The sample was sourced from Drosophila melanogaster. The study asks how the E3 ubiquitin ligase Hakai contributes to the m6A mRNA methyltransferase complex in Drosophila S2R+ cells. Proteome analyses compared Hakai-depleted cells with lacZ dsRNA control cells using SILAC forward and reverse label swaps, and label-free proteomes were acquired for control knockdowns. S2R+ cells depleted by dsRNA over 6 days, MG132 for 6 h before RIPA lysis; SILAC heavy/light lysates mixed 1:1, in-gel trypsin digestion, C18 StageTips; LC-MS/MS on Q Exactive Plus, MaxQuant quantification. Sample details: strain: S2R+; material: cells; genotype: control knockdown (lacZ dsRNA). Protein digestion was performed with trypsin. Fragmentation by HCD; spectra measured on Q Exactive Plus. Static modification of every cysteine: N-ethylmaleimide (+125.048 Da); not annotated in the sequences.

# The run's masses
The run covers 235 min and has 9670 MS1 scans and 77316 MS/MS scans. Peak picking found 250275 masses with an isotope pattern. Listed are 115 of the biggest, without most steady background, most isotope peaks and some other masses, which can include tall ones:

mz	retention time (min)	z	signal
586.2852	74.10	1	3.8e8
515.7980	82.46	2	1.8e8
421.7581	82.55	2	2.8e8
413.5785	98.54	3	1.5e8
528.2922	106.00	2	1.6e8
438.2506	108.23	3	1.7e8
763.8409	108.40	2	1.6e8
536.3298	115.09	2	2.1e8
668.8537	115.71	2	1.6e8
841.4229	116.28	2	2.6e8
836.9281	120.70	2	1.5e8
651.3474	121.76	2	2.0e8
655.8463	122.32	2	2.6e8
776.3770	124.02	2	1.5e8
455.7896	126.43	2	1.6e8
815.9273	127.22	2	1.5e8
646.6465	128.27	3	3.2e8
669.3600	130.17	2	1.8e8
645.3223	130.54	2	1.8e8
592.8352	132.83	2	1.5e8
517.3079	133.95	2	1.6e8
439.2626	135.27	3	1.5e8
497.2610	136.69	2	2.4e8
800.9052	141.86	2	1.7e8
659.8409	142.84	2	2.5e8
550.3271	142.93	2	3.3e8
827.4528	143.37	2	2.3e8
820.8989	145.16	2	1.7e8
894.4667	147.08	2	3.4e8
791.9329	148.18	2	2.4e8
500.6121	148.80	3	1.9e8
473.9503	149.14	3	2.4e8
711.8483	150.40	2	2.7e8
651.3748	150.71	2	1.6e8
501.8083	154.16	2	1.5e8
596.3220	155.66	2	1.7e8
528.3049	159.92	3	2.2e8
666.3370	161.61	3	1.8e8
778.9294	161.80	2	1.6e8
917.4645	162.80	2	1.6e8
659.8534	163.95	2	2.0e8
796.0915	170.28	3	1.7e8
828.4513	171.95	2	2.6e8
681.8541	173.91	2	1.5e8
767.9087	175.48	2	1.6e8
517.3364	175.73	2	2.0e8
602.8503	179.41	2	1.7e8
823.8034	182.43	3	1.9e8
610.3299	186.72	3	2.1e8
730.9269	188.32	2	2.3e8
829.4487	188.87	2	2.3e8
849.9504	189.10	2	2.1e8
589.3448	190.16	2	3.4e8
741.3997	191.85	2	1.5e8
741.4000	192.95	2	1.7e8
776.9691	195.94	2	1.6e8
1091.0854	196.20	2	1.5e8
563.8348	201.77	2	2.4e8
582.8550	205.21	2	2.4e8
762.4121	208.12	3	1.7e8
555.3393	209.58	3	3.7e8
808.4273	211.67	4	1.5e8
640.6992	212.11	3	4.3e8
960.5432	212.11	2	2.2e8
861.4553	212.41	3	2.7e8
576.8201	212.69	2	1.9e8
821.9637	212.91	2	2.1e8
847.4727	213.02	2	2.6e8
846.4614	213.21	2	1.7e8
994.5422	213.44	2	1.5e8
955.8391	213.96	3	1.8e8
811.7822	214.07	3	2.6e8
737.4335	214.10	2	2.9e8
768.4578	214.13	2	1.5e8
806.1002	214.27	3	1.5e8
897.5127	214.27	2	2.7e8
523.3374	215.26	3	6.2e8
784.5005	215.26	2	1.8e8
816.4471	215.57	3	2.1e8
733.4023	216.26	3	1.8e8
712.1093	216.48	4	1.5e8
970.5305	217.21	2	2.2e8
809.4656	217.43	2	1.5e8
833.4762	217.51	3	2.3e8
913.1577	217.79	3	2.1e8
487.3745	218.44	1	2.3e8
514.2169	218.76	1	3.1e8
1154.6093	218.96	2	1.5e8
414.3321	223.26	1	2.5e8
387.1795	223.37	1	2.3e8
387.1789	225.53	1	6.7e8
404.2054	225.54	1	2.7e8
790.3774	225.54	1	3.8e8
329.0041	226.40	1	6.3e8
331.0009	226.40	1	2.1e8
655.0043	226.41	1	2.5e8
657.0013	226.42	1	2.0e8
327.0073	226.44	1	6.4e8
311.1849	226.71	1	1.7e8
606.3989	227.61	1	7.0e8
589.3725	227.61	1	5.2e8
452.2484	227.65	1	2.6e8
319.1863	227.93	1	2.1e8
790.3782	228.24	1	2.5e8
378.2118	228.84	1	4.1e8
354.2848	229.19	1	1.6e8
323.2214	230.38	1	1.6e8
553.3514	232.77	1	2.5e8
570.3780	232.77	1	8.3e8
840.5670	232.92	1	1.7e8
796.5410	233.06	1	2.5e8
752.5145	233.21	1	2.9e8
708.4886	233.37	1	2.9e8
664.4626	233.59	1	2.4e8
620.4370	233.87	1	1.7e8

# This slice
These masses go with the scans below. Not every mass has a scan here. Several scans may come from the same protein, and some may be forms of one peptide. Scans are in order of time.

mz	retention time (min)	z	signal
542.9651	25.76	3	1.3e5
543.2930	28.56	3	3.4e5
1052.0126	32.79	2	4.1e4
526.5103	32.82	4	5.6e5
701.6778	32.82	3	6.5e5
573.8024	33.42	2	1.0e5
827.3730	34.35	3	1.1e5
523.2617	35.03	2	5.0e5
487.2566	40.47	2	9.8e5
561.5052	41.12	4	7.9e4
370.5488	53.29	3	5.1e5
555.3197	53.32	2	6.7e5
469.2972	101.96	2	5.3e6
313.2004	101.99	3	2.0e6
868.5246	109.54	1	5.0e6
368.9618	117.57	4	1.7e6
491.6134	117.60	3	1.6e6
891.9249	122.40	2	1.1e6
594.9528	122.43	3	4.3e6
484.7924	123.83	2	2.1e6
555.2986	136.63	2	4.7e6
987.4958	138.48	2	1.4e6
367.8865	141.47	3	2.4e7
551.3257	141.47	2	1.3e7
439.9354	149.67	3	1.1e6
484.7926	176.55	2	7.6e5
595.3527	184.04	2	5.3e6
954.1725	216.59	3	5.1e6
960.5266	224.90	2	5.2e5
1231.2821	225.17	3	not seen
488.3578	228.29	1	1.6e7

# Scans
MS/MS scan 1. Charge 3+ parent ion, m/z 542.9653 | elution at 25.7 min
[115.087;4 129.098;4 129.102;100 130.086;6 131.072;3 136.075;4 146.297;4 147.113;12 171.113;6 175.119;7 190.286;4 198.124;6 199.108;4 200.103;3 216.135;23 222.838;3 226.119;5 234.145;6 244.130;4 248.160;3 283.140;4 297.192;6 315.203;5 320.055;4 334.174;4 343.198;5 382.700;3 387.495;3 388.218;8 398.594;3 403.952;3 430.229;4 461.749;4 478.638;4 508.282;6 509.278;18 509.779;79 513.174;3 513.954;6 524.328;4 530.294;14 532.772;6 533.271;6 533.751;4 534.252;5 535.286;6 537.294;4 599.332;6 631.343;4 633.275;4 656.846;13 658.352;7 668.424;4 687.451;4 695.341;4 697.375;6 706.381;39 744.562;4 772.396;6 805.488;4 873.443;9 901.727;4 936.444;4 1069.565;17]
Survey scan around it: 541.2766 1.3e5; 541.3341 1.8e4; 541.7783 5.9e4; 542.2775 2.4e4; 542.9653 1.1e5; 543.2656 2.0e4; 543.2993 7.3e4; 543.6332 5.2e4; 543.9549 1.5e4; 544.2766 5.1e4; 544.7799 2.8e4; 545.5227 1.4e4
Ranking:
  SKVDKPVTNGAPNATK - 99%
Assignments: 129.102 is y1-H2O | 130.086 is y1-NH3 | 147.113 is y1 | 198.124 is b2-H2O | 199.108 is b2-NH3 | 216.135 is b2 | 226.119 is int GAP | 248.160 is y2 | 283.140 is int APN | 297.192 is b3-H2O | 315.203 is b3 | 343.198 is int KVD | 430.229 is b4 | 513.954 is y15+++ | 530.294 is y5 | 535.286 is y11++ | 537.294 is precursor-NH3+++ | 599.332 is y12++ | 656.846 is y13++ | 658.352 is y7 | 697.375 is y14-H2O++ | 706.381 is y14++ | 772.396 is y8 | 873.443 is y9 | 1069.565 is y11

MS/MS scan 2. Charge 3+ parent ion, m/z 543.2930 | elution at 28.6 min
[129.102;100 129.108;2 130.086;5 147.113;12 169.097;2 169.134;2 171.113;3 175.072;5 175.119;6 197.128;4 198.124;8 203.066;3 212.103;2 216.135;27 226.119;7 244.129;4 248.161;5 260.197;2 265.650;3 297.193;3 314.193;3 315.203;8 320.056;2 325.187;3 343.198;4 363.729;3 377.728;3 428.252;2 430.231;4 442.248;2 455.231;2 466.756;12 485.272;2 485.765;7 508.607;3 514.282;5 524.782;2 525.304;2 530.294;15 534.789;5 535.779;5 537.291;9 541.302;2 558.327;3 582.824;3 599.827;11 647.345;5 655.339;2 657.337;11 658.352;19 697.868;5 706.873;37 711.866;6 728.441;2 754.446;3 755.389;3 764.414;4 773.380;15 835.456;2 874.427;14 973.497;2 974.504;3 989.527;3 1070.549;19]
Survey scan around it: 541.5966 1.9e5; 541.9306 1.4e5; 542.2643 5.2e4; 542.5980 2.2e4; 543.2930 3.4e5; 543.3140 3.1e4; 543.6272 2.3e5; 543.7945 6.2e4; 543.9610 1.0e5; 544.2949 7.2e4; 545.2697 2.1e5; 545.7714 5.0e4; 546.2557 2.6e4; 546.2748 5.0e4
Compared with scan 1, the neutral mass is about 0.98 Da heavier. The peaks in common include scan 1's b2, b3, b4, y1, y2, y5 and y7. Moved by the same mass, divided by the ion's charge: that scan's y8 to 773.380, y9 to 874.427, y11 to 1070.549, y11++ to 535.779, y12++ to 599.827.
Ranking:
  SKVDKPVTN[Deamidated]GAPNATK - 99%
Assignments: 129.102 is y1-H2O | 130.086 is y1-NH3 | 147.113 is y1 | 169.097 is int AP | 169.134 is int PV-CO | 197.128 is int PV | 198.124 is b2-H2O | 212.103 is int PN | 216.135 is b2 | 226.119 is int GAP | 244.129 is int DK | 248.161 is y2 | 265.650 is y5++ | 297.193 is b3-H2O | 315.203 is b3 | 343.198 is int KVD | 377.728 is b7++ | 428.252 is b8++ | 430.231 is b4 | 485.765 is b9++ | 514.282 is y15+++ | 530.294 is y5 | 535.779 is y11++ | 537.291 is precursor-H2O+++ | 541.302 is b5-NH3 | 558.327 is b5 | 599.827 is y12++ | 655.339 is b13++ | 657.337 is y13++ | 658.352 is y7 | 697.868 is y14-H2O++ | 706.873 is y14++ | 754.446 is b7 | 773.380 is y8 | 874.427 is y9 | 973.497 is y10 | 1070.549 is y11

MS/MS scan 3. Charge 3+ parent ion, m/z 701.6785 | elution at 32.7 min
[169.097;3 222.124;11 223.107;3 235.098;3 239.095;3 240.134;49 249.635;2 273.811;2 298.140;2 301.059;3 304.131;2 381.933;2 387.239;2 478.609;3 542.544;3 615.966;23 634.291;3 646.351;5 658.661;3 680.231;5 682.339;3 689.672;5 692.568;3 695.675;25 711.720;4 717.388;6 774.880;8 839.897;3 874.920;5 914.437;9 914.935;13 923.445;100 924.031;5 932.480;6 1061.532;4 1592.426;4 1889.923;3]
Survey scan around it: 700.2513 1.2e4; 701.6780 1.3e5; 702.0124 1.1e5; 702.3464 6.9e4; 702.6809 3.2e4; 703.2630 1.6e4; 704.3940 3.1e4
Ranking:
  EKPAETEEKENTASNANLK - 90%
Assignments: 169.097 is b3-H2O++ | 240.134 is b2-H2O | 298.140 is int PAE | 615.966 is y17+++ | 634.291 is b11-H2O++ | 646.351 is y6 | 658.661 is y18+++ | 695.675 is precursor-H2O+++ | 717.388 is y7 | 774.880 is y14++ | 874.920 is y16++ | 914.437 is y17-H2O++ | 914.935 is y17-NH3++ | 923.445 is y17++ | 932.480 is y9 | 1061.532 is y10

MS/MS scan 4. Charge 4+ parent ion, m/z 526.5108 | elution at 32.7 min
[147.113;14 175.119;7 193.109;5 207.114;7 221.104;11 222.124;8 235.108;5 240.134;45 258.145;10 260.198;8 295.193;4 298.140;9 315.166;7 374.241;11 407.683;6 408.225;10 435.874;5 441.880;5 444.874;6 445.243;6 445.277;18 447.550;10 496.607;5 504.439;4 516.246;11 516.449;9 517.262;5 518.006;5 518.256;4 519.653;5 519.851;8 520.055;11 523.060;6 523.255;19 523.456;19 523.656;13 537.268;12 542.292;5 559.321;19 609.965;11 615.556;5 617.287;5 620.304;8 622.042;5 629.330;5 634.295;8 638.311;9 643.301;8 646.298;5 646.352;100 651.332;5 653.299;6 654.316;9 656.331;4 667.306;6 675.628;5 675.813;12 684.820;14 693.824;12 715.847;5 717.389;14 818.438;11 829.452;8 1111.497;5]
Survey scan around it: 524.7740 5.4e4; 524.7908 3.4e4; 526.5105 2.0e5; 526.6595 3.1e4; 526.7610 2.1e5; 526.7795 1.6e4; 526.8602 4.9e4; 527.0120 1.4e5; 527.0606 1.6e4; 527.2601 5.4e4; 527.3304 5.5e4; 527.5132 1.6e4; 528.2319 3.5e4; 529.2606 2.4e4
Ranking:
  EKPAETEEKENTASNANLK - 99%
Assignments: 147.113 is y1 | 240.134 is b2-H2O | 258.145 is b2 | 260.198 is y2 | 298.140 is int PAE | 315.166 is y6-NH3++ | 374.241 is y3 | 408.225 is b4-H2O | 445.277 is y4 | 537.268 is b5-H2O | 542.292 is y5-NH3 | 559.321 is y5 | 629.330 is y6-NH3 | 634.295 is b11-H2O++ | 638.311 is b6-H2O | 643.301 is b11++ | 646.352 is y6 | 656.331 is b6 | 684.820 is b12-H2O++ | 693.824 is b12++ | 715.847 is y13-NH3++ | 717.389 is y7 | 818.438 is y8

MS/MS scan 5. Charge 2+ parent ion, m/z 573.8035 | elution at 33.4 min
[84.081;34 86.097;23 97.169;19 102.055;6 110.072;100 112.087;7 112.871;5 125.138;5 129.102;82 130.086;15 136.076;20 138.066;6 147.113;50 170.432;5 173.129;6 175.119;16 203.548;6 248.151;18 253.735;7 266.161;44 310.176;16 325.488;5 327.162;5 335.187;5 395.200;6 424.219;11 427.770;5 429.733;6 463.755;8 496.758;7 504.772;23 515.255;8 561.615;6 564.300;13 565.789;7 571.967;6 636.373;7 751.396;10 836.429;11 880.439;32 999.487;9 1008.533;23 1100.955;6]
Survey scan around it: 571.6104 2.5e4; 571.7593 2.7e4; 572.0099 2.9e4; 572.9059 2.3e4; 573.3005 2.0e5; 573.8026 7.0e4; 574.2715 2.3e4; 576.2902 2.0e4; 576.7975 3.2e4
Ranking:
  HKEDIVNYK selected as M+1 - 99%
Assignments: 84.081 is imm K-NH3 | 86.097 is imm L/I | 102.055 is imm E | 110.072 is imm H | 129.102 is y1-H2O | 130.086 is y1-NH3 | 136.076 is imm Y | 147.113 is y1 | 248.151 is b2-H2O | 266.161 is b2 | 310.176 is y2 | 395.200 is b3 | 424.219 is y3 | 504.772 is y8++ | 564.300 is precursor-H2O++ | 636.373 is y5 | 751.396 is y6 | 836.429 is b7 | 880.439 is y7 | 999.487 is b8 | 1008.533 is y8

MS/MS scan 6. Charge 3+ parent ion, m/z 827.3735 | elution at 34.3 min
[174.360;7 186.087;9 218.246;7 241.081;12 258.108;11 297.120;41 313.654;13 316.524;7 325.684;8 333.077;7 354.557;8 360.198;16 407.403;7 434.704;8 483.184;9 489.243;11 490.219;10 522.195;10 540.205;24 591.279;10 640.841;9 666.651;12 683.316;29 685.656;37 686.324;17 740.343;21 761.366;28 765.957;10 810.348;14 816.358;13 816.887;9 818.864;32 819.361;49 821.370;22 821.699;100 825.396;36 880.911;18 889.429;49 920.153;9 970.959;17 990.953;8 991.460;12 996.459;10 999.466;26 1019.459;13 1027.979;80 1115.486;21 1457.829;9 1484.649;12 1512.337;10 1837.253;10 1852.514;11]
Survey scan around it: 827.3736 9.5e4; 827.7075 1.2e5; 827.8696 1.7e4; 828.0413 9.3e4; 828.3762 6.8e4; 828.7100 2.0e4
Ranking: unidentified

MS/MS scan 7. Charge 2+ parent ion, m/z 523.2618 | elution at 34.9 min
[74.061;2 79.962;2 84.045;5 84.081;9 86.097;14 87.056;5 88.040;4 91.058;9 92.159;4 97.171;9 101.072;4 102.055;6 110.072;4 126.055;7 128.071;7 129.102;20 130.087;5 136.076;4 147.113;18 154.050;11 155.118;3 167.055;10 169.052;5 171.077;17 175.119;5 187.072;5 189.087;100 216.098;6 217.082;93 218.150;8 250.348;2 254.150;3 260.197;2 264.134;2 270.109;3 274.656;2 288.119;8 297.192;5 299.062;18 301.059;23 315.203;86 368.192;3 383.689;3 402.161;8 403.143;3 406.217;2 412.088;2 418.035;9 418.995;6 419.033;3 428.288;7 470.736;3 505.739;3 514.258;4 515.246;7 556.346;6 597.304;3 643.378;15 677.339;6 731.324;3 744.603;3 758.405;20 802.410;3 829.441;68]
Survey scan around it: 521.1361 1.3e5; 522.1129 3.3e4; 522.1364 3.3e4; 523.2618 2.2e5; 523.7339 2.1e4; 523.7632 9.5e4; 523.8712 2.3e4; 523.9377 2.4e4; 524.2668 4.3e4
Ranking:
  SEADSQIPAK - 99%
Assignments: 84.045 is imm E-H2O | 84.081 is imm K-NH3 | 86.097 is imm L/I | 88.040 is imm D | 101.072 is imm Q | 102.055 is imm E | 129.102 is y1-H2O | 130.087 is y1-NH3 | 147.113 is y1 | 187.072 is int AD | 189.087 is a2 | 216.098 is int SQ | 217.082 is b2 | 218.150 is y2 | 270.109 is b3-H2O | 288.119 is b3 | 297.192 is y3-H2O | 315.203 is y3 | 402.161 is int ADSQ | 403.143 is b4 | 406.217 is y8-H2O++ | 428.288 is y4 | 470.736 is y9-H2O++ | 514.258 is precursor-H2O++ | 556.346 is y5 | 643.378 is y6 | 731.324 is b7 | 758.405 is y7 | 829.441 is y8

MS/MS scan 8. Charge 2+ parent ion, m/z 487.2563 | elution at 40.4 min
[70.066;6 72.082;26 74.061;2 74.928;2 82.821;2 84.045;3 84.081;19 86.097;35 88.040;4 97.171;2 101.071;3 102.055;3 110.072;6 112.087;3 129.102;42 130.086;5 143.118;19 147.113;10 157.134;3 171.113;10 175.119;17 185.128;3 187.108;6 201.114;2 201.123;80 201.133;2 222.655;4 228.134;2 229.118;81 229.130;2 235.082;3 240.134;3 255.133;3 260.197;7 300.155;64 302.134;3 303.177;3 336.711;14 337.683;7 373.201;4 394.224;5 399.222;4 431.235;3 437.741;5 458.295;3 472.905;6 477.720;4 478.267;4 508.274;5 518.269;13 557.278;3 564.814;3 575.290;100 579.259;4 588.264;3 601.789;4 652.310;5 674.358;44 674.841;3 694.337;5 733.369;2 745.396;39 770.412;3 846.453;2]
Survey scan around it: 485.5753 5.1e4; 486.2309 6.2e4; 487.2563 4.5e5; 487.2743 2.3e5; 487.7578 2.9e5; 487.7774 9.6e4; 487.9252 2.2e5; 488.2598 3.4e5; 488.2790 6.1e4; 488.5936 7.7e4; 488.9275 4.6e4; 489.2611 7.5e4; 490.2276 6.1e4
Ranking:
  DLAVGSQQR - 99%
Assignments: 72.082 is imm V | 84.045 is imm Q-NH3 | 86.097 is imm L/I | 88.040 is a1 | 101.071 is imm Q | 112.087 is imm R-NH3 | 143.118 is int AV-CO | 157.134 is int LA-CO | 171.113 is int AV | 175.119 is y1 | 185.128 is int LA | 201.123 is a2 | 228.134 is int AVG | 229.118 is b2 | 300.155 is b3 | 303.177 is y2 | 337.683 is y6++ | 373.201 is y7++ | 399.222 is b4 | 431.235 is y3 | 518.269 is y4 | 557.278 is y5-H2O | 575.290 is y5 | 674.358 is y6 | 745.396 is y7

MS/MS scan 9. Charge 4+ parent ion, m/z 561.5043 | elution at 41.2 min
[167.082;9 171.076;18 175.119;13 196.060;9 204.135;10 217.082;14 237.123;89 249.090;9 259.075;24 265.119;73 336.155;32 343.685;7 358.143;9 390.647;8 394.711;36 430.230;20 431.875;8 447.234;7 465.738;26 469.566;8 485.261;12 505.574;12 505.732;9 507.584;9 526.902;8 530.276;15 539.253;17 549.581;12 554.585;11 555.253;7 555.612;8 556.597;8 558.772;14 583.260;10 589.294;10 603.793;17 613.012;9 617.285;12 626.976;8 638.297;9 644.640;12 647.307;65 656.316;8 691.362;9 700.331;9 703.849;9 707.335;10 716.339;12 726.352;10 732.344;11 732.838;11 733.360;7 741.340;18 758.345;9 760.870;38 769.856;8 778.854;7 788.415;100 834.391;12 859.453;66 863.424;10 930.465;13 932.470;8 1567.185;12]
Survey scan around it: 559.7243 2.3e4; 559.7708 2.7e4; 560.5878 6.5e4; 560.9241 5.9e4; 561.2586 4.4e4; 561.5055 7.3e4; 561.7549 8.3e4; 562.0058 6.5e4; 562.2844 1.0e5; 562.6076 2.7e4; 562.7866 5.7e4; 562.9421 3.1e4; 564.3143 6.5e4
Ranking:
  EM[Oxidation]VEAM[Oxidation]GGISSEHHHEFRK - 80%
Assignments: 249.090 is a2 | 259.075 is b2-H2O | 358.143 is b3-H2O | 431.875 is y10+++ | 469.566 is y11+++ | 507.584 is y13+++ | 556.597 is y14+++ | 603.793 is y9++ | 638.297 is y10-H2O++ | 647.307 is y10++ | 656.316 is y17+++ | 703.849 is y11++ | 760.870 is y13++ | 834.391 is y14++

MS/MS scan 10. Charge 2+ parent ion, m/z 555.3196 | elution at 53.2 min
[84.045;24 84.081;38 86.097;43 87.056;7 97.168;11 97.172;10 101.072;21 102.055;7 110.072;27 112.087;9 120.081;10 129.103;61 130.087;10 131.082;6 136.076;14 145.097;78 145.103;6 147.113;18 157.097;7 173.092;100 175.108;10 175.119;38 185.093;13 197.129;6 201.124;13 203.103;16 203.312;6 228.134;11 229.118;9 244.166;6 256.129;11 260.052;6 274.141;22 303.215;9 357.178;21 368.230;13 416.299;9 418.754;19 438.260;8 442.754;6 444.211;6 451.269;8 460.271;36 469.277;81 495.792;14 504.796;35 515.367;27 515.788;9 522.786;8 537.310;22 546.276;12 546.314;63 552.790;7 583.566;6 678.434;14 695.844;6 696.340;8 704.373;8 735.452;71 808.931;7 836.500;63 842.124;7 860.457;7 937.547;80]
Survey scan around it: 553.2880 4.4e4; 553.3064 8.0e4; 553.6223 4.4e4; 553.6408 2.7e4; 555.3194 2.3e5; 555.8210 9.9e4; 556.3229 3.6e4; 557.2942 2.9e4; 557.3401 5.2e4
Ranking:
  TATTGYVLKR - 99%
Assignments: 84.081 is imm K-NH3 | 86.097 is imm L/I | 112.087 is imm R-NH3 | 136.076 is imm Y | 145.097 is a2 | 173.092 is b2 | 175.108 is int TT-CO | 175.119 is y1 | 185.093 is int TT-H2O | 203.103 is int TT | 256.129 is b3-H2O | 274.141 is b3 | 303.215 is y2 | 357.178 is b4-H2O | 368.230 is y6++ | 416.299 is y3 | 418.754 is y7++ | 460.271 is y8-H2O++ | 469.277 is y8++ | 495.792 is y9-H2O++ | 504.796 is y9++ | 515.367 is y4 | 546.314 is precursor-H2O++ | 678.434 is y5 | 735.452 is y6 | 836.500 is y7 | 937.547 is y8

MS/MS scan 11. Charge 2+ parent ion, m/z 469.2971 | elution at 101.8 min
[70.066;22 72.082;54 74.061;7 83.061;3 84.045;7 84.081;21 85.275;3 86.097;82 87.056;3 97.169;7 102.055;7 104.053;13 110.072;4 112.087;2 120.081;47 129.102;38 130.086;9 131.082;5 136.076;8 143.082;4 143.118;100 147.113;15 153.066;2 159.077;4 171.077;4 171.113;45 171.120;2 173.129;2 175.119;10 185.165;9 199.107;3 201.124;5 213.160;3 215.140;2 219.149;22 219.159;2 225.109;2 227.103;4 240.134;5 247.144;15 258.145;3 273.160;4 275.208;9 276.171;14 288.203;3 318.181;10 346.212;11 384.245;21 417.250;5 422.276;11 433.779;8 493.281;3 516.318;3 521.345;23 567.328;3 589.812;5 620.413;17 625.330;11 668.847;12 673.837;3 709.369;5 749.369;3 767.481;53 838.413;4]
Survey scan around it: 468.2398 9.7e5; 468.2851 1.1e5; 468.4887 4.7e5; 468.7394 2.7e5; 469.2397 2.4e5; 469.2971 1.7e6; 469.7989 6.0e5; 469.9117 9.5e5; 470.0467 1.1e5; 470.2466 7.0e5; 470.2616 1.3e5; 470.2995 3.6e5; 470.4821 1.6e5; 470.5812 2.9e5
Ranking:
  AVFVVFKK - 99%
Assignments: 72.082 is imm V | 84.081 is imm K-NH3 | 120.081 is imm F | 129.102 is y1-H2O | 130.086 is y1-NH3 | 143.118 is a2 | 147.113 is y1 | 171.113 is b2 | 219.149 is int VF-CO | 247.144 is int VF | 275.208 is y2 | 276.171 is int FK | 318.181 is b3 | 346.212 is int VFV | 384.245 is y6++ | 417.250 is b4 | 422.276 is y3 | 433.779 is y7++ | 493.281 is int FVVF | 516.318 is b5 | 521.345 is y4 | 620.413 is y5 | 767.481 is y6

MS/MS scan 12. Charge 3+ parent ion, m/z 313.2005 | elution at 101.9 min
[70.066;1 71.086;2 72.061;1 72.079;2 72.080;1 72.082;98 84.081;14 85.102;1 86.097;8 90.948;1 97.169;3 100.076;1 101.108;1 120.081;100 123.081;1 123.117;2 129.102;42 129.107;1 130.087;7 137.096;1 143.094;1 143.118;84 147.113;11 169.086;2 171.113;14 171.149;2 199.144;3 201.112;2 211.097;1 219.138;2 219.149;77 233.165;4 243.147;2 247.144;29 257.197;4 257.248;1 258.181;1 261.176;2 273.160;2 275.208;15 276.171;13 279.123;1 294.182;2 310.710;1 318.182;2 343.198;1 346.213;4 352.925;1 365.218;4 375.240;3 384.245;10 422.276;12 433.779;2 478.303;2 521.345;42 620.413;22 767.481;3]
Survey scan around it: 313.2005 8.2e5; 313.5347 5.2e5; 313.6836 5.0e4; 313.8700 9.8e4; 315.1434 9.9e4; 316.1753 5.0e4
The same neutral mass as scan 11, in a different charge state and at about the same time. Recurring here: scan 11's y1, y2, y3, y4, y5, y6, y6++ and y7++.
Ranking:
  AVFVVFKK - 99%
Assignments: 72.082 is imm V | 84.081 is imm K-NH3 | 101.108 is imm K | 120.081 is imm F | 129.102 is y1-H2O | 130.087 is y1-NH3 | 143.118 is a2 | 147.113 is y1 | 171.113 is b2 | 171.149 is int VV-CO | 199.144 is int VV | 219.149 is int VF-CO | 247.144 is int VF | 257.197 is y2-H2O | 258.181 is y2-NH3 | 261.176 is y4++ | 275.208 is y2 | 276.171 is int FK | 310.710 is y5++ | 318.182 is b3 | 346.213 is int VFV | 375.240 is int VFK | 384.245 is y6++ | 422.276 is y3 | 433.779 is y7++ | 521.345 is y4 | 620.413 is y5 | 767.481 is y6

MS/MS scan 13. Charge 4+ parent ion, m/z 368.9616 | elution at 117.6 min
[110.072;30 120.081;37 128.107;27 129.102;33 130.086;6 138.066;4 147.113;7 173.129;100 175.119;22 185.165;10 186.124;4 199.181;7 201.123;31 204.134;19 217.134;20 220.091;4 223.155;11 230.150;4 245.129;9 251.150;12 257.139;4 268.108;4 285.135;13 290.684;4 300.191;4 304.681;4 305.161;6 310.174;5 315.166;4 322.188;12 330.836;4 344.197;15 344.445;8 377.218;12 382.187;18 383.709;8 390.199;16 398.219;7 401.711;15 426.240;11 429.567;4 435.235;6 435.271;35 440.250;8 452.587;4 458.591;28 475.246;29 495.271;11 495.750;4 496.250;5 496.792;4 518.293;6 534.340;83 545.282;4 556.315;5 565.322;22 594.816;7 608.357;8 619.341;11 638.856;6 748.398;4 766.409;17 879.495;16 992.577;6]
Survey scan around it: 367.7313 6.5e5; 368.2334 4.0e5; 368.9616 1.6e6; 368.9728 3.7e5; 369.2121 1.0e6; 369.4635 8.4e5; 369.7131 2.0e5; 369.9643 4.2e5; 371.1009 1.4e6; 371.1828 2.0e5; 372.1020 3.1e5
Ranking:
  VPFHILFTKGEGK - 99%
Assignments: 110.072 is imm H | 120.081 is imm F | 129.102 is y1-H2O | 130.086 is y1-NH3 | 147.113 is y1 | 186.124 is y2-H2O | 204.134 is y2 | 310.174 is y6++ | 315.166 is y3-H2O | 344.197 is b3 | 377.218 is y10+++ | 382.187 is int PFH | 383.709 is y7++ | 390.199 is y4 | 398.219 is int FHI | 426.240 is y11+++ | 440.250 is y8++ | 458.591 is y12+++ | 495.271 is int PFHI | 496.792 is y9++ | 518.293 is y5 | 556.315 is y10-H2O++ | 565.322 is y10++ | 608.357 is int PFHIL | 619.341 is y6 | 638.856 is y11++ | 748.398 is y7-H2O | 766.409 is y7 | 879.495 is y8 | 992.577 is y9

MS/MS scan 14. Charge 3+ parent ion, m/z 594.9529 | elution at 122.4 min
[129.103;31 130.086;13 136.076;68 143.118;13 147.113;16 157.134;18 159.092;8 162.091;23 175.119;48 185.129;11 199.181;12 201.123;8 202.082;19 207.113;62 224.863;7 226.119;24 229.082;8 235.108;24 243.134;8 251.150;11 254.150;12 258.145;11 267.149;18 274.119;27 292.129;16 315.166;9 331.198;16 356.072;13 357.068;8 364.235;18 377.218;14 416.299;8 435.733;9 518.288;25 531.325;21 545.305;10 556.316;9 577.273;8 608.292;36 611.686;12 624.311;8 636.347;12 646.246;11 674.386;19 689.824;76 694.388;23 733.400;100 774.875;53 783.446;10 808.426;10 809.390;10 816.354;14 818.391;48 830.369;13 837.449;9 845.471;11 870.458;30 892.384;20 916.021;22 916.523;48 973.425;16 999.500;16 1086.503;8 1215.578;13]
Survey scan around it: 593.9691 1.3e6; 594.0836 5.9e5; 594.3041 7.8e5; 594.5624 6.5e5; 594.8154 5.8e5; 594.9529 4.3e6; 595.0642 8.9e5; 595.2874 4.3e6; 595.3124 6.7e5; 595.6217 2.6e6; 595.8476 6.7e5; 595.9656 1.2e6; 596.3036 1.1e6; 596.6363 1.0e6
Ranking:
  FSGLYSEEHPSFQVR - 99%
Assignments: 136.076 is imm Y | 175.119 is y1 | 207.113 is a2 | 235.108 is b2 | 258.145 is int SGL | 274.119 is b3-H2O | 292.129 is b3 | 435.733 is y7++ | 608.292 is y10++ | 636.347 is y5 | 689.824 is y11++ | 733.400 is y6 | 774.875 is y13++ | 809.390 is y14-H2O++ | 818.391 is y14++ | 870.458 is y7 | 999.500 is y8 | 1215.578 is y10

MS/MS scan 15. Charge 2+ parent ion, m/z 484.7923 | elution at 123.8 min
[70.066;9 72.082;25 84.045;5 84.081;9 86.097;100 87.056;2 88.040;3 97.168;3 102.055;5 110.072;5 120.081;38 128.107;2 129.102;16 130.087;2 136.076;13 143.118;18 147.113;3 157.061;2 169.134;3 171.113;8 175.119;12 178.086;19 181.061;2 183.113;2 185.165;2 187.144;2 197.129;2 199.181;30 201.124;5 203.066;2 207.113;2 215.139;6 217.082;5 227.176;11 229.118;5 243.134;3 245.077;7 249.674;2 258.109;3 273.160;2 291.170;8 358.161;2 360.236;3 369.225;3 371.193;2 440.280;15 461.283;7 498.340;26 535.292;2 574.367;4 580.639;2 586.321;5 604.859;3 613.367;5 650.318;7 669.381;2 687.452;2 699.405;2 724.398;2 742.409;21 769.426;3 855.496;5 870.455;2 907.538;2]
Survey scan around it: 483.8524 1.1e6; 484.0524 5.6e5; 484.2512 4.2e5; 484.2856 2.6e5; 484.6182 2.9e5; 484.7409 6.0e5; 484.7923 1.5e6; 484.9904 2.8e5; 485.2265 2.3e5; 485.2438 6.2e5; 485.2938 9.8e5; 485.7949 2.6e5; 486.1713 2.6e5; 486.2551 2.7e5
Ranking:
  LLEDPILR - 75%
  IIEDPLLR - 25%
Assignments for the leading candidate: 70.066 is imm P | 84.045 is imm E-H2O | 86.097 is imm L/I | 88.040 is imm D | 102.055 is imm E | 175.119 is y1 | 199.181 is a2 | 215.139 is int LE-CO | 217.082 is int ED-CO | 227.176 is b2 | 243.134 is int LE | 245.077 is int ED | 249.674 is y4++ | 358.161 is int LED | 498.340 is y4 | 613.367 is y5 | 724.398 is y6-H2O | 742.409 is y6 | 855.496 is y7

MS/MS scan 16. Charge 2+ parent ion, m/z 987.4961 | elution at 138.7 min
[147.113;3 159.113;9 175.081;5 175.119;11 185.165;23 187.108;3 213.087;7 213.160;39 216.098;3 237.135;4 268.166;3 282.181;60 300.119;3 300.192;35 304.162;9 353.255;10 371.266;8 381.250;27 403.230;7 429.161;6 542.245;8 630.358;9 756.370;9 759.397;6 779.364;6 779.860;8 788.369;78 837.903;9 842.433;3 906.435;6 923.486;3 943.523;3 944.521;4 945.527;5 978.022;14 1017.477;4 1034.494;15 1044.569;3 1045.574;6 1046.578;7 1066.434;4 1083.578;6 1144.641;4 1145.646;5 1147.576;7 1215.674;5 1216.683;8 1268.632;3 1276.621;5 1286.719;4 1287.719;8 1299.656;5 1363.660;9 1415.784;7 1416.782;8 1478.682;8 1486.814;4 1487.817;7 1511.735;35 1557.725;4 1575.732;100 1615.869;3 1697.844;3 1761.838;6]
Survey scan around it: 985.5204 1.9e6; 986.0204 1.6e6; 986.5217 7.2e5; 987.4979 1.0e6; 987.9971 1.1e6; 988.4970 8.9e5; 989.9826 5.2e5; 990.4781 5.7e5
Ranking:
  LVSVPDSEIQM[Oxidation]ENLVER - 99%
Assignments: 159.113 is int VS-CO | 175.119 is y1 | 185.165 is a2 | 187.108 is int VS | 213.087 is int PD | 213.160 is b2 | 282.181 is b3-H2O | 300.119 is int PDS | 300.192 is b3 | 304.162 is y2 | 381.250 is b4-H2O | 403.230 is y3 | 429.161 is int PDSE | 542.245 is int PDSEI | 630.358 is y5 | 756.370 is y13-CH4SO++ | 759.397 is y6 | 779.364 is y13-H2O++ | 779.860 is y13-NH3++ | 788.369 is y13++ | 837.903 is y14++ | 842.433 is y7-CH4SO | 906.435 is y7 | 1017.477 is y8-NH3 | 1034.494 is y8 | 1083.578 is y9-CH4SO | 1147.576 is y9 | 1276.621 is y10 | 1299.656 is y11-CH4SO | 1363.660 is y11 | 1478.682 is y12 | 1511.735 is y13-CH4SO | 1557.725 is y13-H2O | 1575.732 is y13 | 1697.844 is y15-CH4SO | 1761.838 is y15

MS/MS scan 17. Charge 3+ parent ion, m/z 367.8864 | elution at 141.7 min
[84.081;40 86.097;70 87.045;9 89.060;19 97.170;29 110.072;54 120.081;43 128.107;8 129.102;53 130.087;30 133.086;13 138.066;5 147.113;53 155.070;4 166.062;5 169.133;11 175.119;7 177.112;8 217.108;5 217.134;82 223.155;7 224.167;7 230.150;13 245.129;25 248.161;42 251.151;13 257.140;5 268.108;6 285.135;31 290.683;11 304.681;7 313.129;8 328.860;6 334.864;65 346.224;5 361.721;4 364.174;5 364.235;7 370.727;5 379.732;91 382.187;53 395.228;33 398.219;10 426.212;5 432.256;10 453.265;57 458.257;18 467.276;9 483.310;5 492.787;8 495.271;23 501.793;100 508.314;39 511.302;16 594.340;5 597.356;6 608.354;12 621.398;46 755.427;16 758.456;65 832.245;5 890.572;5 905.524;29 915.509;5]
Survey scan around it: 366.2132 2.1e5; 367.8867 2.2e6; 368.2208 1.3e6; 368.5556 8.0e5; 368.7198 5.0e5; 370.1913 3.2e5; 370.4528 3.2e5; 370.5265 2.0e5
Compared with scan 13, the neutral mass is about 371.18 Da lighter. Shared peaks include that scan's y1. Moved by the same mass, divided by the ion's charge: scan 13's y6 to 248.161 (y2 here), y7 to 395.228 (y3 here), y8 to 508.314 (y4 here), y9 to 621.398 (y5 here), y10++ to 379.732 (y6++ here).
Ranking:
  VPFHILFTK - 99%
Assignments: 84.081 is imm K-NH3 | 86.097 is imm L/I | 110.072 is imm H | 120.081 is imm F | 129.102 is y1-H2O | 130.087 is y1-NH3 | 147.113 is y1 | 169.133 is a2 | 217.134 is int PF-CO | 223.155 is int HI-CO | 230.150 is y2-H2O | 245.129 is int PF | 248.161 is y2 | 251.151 is int HI | 257.140 is int FH-CO | 285.135 is int FH | 334.864 is y8+++ | 364.235 is int HIL | 370.727 is y6-H2O++ | 379.732 is y6++ | 382.187 is int PFH | 395.228 is y3 | 398.219 is int FHI | 453.265 is y7++ | 492.787 is y8-H2O++ | 495.271 is int PFHI | 501.793 is y8++ | 508.314 is y4 | 511.302 is int FHIL | 594.340 is b5 | 608.354 is int PFHIL | 621.398 is y5 | 755.427 is int PFHILF | 758.456 is y6 | 905.524 is y7

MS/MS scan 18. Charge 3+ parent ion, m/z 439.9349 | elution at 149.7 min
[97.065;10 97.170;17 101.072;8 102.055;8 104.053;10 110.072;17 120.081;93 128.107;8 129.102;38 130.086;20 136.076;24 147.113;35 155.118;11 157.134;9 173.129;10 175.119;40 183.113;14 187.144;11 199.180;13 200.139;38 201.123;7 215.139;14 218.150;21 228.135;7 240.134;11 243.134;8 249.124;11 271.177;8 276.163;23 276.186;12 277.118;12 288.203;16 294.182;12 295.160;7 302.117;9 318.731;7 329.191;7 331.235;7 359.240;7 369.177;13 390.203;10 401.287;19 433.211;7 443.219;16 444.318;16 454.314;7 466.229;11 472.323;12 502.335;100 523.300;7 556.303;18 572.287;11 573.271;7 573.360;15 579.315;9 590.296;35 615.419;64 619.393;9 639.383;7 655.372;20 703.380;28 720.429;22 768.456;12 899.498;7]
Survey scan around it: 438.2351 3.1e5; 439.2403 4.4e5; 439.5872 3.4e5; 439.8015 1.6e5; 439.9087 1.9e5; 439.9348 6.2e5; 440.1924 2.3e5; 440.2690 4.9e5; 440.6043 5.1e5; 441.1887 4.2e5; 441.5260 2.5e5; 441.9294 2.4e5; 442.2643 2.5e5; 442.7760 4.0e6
Ranking:
  KM[Oxidation]INSLITLLR - 99%
Assignments: 104.053 is imm M | 175.119 is y1 | 271.177 is y2-NH3 | 288.203 is y2 | 401.287 is y3 | 502.335 is y4 | 572.287 is b5-H2O | 573.271 is b5-NH3 | 590.296 is b5 | 615.419 is y5 | 639.383 is b6-CH4SO | 703.380 is b6 | 899.498 is b8-H2O

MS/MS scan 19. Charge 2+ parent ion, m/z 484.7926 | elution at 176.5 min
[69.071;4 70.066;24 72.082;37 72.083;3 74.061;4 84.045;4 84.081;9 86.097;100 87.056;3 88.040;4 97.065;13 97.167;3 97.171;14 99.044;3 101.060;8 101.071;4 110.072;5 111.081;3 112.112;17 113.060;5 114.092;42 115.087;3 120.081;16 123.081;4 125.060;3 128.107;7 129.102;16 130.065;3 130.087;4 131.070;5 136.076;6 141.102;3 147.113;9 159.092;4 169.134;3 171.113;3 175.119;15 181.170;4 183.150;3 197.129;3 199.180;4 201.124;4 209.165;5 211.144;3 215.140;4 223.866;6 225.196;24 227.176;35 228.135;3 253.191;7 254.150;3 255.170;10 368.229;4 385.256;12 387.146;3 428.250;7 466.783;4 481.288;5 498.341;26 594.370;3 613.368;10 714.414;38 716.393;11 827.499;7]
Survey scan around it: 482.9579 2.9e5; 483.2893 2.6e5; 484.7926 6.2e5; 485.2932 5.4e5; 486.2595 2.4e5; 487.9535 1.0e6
Ranking:
  LLEDPILR - 70%
  IIEDPLLR - 20%
  LLEDIPLR - 5%
Assignments for the leading candidate: 70.066 is imm P | 84.045 is imm E-H2O | 86.097 is imm L/I | 88.040 is imm D | 175.119 is y1 | 199.180 is a2 | 209.165 is b2-H2O | 227.176 is b2 | 428.250 is y7++ | 498.341 is y4 | 613.368 is y5

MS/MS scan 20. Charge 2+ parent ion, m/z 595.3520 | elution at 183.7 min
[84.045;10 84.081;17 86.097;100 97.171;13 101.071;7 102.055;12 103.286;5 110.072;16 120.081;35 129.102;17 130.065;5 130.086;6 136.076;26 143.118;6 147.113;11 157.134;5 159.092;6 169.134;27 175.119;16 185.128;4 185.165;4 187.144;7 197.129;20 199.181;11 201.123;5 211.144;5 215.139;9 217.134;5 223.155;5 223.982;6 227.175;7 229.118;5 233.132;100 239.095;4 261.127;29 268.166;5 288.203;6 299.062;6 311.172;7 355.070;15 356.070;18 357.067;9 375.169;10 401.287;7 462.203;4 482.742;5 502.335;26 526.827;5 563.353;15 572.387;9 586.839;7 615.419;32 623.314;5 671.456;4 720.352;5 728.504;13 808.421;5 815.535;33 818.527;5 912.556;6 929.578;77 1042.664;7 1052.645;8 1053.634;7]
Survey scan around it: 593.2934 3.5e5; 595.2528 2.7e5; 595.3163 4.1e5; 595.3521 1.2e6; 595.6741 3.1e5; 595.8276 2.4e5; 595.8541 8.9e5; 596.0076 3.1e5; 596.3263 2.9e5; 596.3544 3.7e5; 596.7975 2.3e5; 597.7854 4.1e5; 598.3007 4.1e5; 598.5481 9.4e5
Compared with scan 18, this peptide measures about 128.09 Da lighter. The peaks in common include scan 18's y1, y2, y3, y4 and y5. Shifted by that mass: that scan's b5 to 462.203 (b4 here).
Ranking:
  M[Oxidation]INSLITLLR - 99%
Assignments: 86.097 is imm L/I | 175.119 is y1 | 187.144 is int IT-CO | 197.129 is b2-CH4SO | 199.181 is int LI-CO | 201.123 is int SL | 215.139 is int IT | 227.175 is int LI | 233.132 is a2 | 261.127 is b2 | 288.203 is y2 | 311.172 is b3-CH4SO | 375.169 is b3 | 401.287 is y3 | 462.203 is b4 | 502.335 is y4 | 563.353 is precursor-CH4SO++ | 586.839 is precursor-NH3++ | 615.419 is y5 | 728.504 is y6 | 815.535 is y7 | 912.556 is y8-NH3 | 929.578 is y8 | 1042.664 is y9

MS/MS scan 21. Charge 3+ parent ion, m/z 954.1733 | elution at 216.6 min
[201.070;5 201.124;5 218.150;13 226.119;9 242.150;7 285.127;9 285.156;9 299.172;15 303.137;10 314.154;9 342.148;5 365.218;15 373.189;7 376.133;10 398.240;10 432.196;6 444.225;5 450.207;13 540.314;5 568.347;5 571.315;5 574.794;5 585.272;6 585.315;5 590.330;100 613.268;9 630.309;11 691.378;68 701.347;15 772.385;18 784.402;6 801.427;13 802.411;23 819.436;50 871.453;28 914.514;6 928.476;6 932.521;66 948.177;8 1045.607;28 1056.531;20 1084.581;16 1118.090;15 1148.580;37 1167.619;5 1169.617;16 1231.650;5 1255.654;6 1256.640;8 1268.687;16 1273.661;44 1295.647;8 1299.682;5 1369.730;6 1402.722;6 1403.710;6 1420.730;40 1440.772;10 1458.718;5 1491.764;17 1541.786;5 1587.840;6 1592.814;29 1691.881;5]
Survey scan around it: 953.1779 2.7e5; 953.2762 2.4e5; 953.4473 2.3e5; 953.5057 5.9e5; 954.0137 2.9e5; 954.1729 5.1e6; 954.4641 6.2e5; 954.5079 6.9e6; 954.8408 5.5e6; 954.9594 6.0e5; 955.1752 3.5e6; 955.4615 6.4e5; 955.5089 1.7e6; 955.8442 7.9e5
Ranking:
  GKEDSLAAVGQLVTAFCILQTPQFAK - 99%
Assignments: 201.124 is y2-NH3 | 218.150 is y2 | 226.119 is int PQ | 242.150 is int QL | 285.156 is int VGQ | 299.172 is int GQL | 314.154 is int CI-CO | 342.148 is int CI | 365.218 is y3 | 373.189 is int PQF | 376.133 is int FC | 398.240 is int VGQL | 444.225 is int PQFA | 585.315 is b12++ | 590.330 is y5 | 630.309 is b6 | 691.378 is y6 | 701.347 is b7 | 772.385 is b8 | 801.427 is y7-H2O | 802.411 is y7-NH3 | 819.436 is y7 | 871.453 is b9 | 914.514 is y8-H2O | 928.476 is b10 | 932.521 is y8 | 1045.607 is y9 | 1056.531 is b11 | 1169.617 is b12 | 1255.654 is y10-H2O | 1256.640 is y10-NH3 | 1268.687 is b13 | 1273.661 is y10 | 1369.730 is b14 | 1402.722 is y11-H2O | 1403.710 is y11-NH3 | 1420.730 is y11 | 1440.772 is b15 | 1491.764 is y12 | 1587.840 is b16 | 1592.814 is y13 | 1691.881 is y14

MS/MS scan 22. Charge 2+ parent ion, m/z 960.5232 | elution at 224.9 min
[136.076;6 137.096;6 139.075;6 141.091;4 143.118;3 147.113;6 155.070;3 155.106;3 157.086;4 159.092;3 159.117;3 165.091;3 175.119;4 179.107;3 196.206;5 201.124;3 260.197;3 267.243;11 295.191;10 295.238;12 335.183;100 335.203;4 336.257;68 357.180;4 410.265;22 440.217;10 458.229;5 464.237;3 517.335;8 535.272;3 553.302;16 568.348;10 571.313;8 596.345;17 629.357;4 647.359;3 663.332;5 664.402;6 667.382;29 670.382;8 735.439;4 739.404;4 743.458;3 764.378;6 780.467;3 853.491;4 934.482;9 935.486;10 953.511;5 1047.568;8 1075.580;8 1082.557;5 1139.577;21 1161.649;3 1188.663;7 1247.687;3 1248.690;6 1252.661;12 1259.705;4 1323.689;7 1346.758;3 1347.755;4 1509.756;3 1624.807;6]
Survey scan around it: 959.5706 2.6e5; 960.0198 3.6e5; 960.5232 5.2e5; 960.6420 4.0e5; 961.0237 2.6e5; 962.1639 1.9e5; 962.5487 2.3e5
Ranking: no confident match

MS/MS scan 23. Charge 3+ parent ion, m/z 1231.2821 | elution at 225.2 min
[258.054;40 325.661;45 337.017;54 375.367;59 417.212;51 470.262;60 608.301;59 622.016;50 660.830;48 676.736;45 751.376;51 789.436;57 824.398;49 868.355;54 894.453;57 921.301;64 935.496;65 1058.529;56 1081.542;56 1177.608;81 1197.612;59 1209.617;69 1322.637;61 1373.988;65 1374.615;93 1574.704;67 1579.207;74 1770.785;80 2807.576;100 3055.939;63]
Ranking: none found

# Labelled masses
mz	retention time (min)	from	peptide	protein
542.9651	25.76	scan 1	SKVDKPVTNGAPNATK	Mybbp1A
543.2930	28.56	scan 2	SKVDKPVTN[Deamidated]GAPNATK	Mybbp1A
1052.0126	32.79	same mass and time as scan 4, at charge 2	EKPAETEEKENTASNANLK	Mybbp1A
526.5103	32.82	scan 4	EKPAETEEKENTASNANLK	Mybbp1A
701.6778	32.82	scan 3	EKPAETEEKENTASNANLK	Mybbp1A
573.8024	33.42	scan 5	HKEDIVNYK selected as M+1	spp
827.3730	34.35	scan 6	unlabelled	-
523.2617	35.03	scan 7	SEADSQIPAK	Mybbp1A
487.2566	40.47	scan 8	DLAVGSQQR	Mybbp1A
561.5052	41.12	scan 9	EM[Oxidation]VEAM[Oxidation]GGISSEHHHEFRK (uncertain)	Pi3K59F, if the peptide is right
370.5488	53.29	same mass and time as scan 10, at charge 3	TATTGYVLKR	Mybbp1A
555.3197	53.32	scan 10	TATTGYVLKR	Mybbp1A
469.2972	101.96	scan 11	AVFVVFKK	Mybbp1A
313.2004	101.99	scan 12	AVFVVFKK	Mybbp1A
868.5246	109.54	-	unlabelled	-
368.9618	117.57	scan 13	VPFHILFTKGEGK	spp
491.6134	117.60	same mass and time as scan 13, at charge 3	VPFHILFTKGEGK	spp
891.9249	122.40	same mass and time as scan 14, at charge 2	FSGLYSEEHPSFQVR	Pi3K59F
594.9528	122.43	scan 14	FSGLYSEEHPSFQVR	Pi3K59F
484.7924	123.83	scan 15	LLEDPILR (I or L uncertain)	Pi3K59F
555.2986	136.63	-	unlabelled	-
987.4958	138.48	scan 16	LVSVPDSEIQM[Oxidation]ENLVER	Pi3K59F
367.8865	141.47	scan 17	VPFHILFTK	spp
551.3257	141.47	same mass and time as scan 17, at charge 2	VPFHILFTK	spp
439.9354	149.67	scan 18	KM[Oxidation]INSLITLLR	Mybbp1A
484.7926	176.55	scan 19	LLEDPILR (I or L uncertain)	Pi3K59F
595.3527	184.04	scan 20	M[Oxidation]INSLITLLR	Mybbp1A
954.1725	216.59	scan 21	GKEDSLAAVGQLVTAFCILQTPQFAK	Mybbp1A
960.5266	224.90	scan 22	unlabelled	-
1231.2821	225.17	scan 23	unlabelled	-
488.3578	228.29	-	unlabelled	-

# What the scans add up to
- Scans 1, 2, 3, 4, 7, 8, 10, 11, 12, 18, 20 and 21: 9 peptides of Myb-binding protein 1A (Mybbp1A, Q9W5E4). These scans cover residues 3-18, 33-42, 50-68, 75-82, 91-101, 110-119 and 161-195 of its 1133 residues.
- Scans 5, 13 and 17: 3 peptides of Signal peptide peptidase (spp, A7KX19). These scans cover residues 145-166 of its 389 residues.
- Scans 14, 15, 16 and 19: 3 peptides of Phosphatidylinositol 3-kinase catalytic subunit type 3 (Pi3K59F, P91635). These scans cover residues 39-61 and 253-269 of its 949 residues. Scan 9 may belong here too.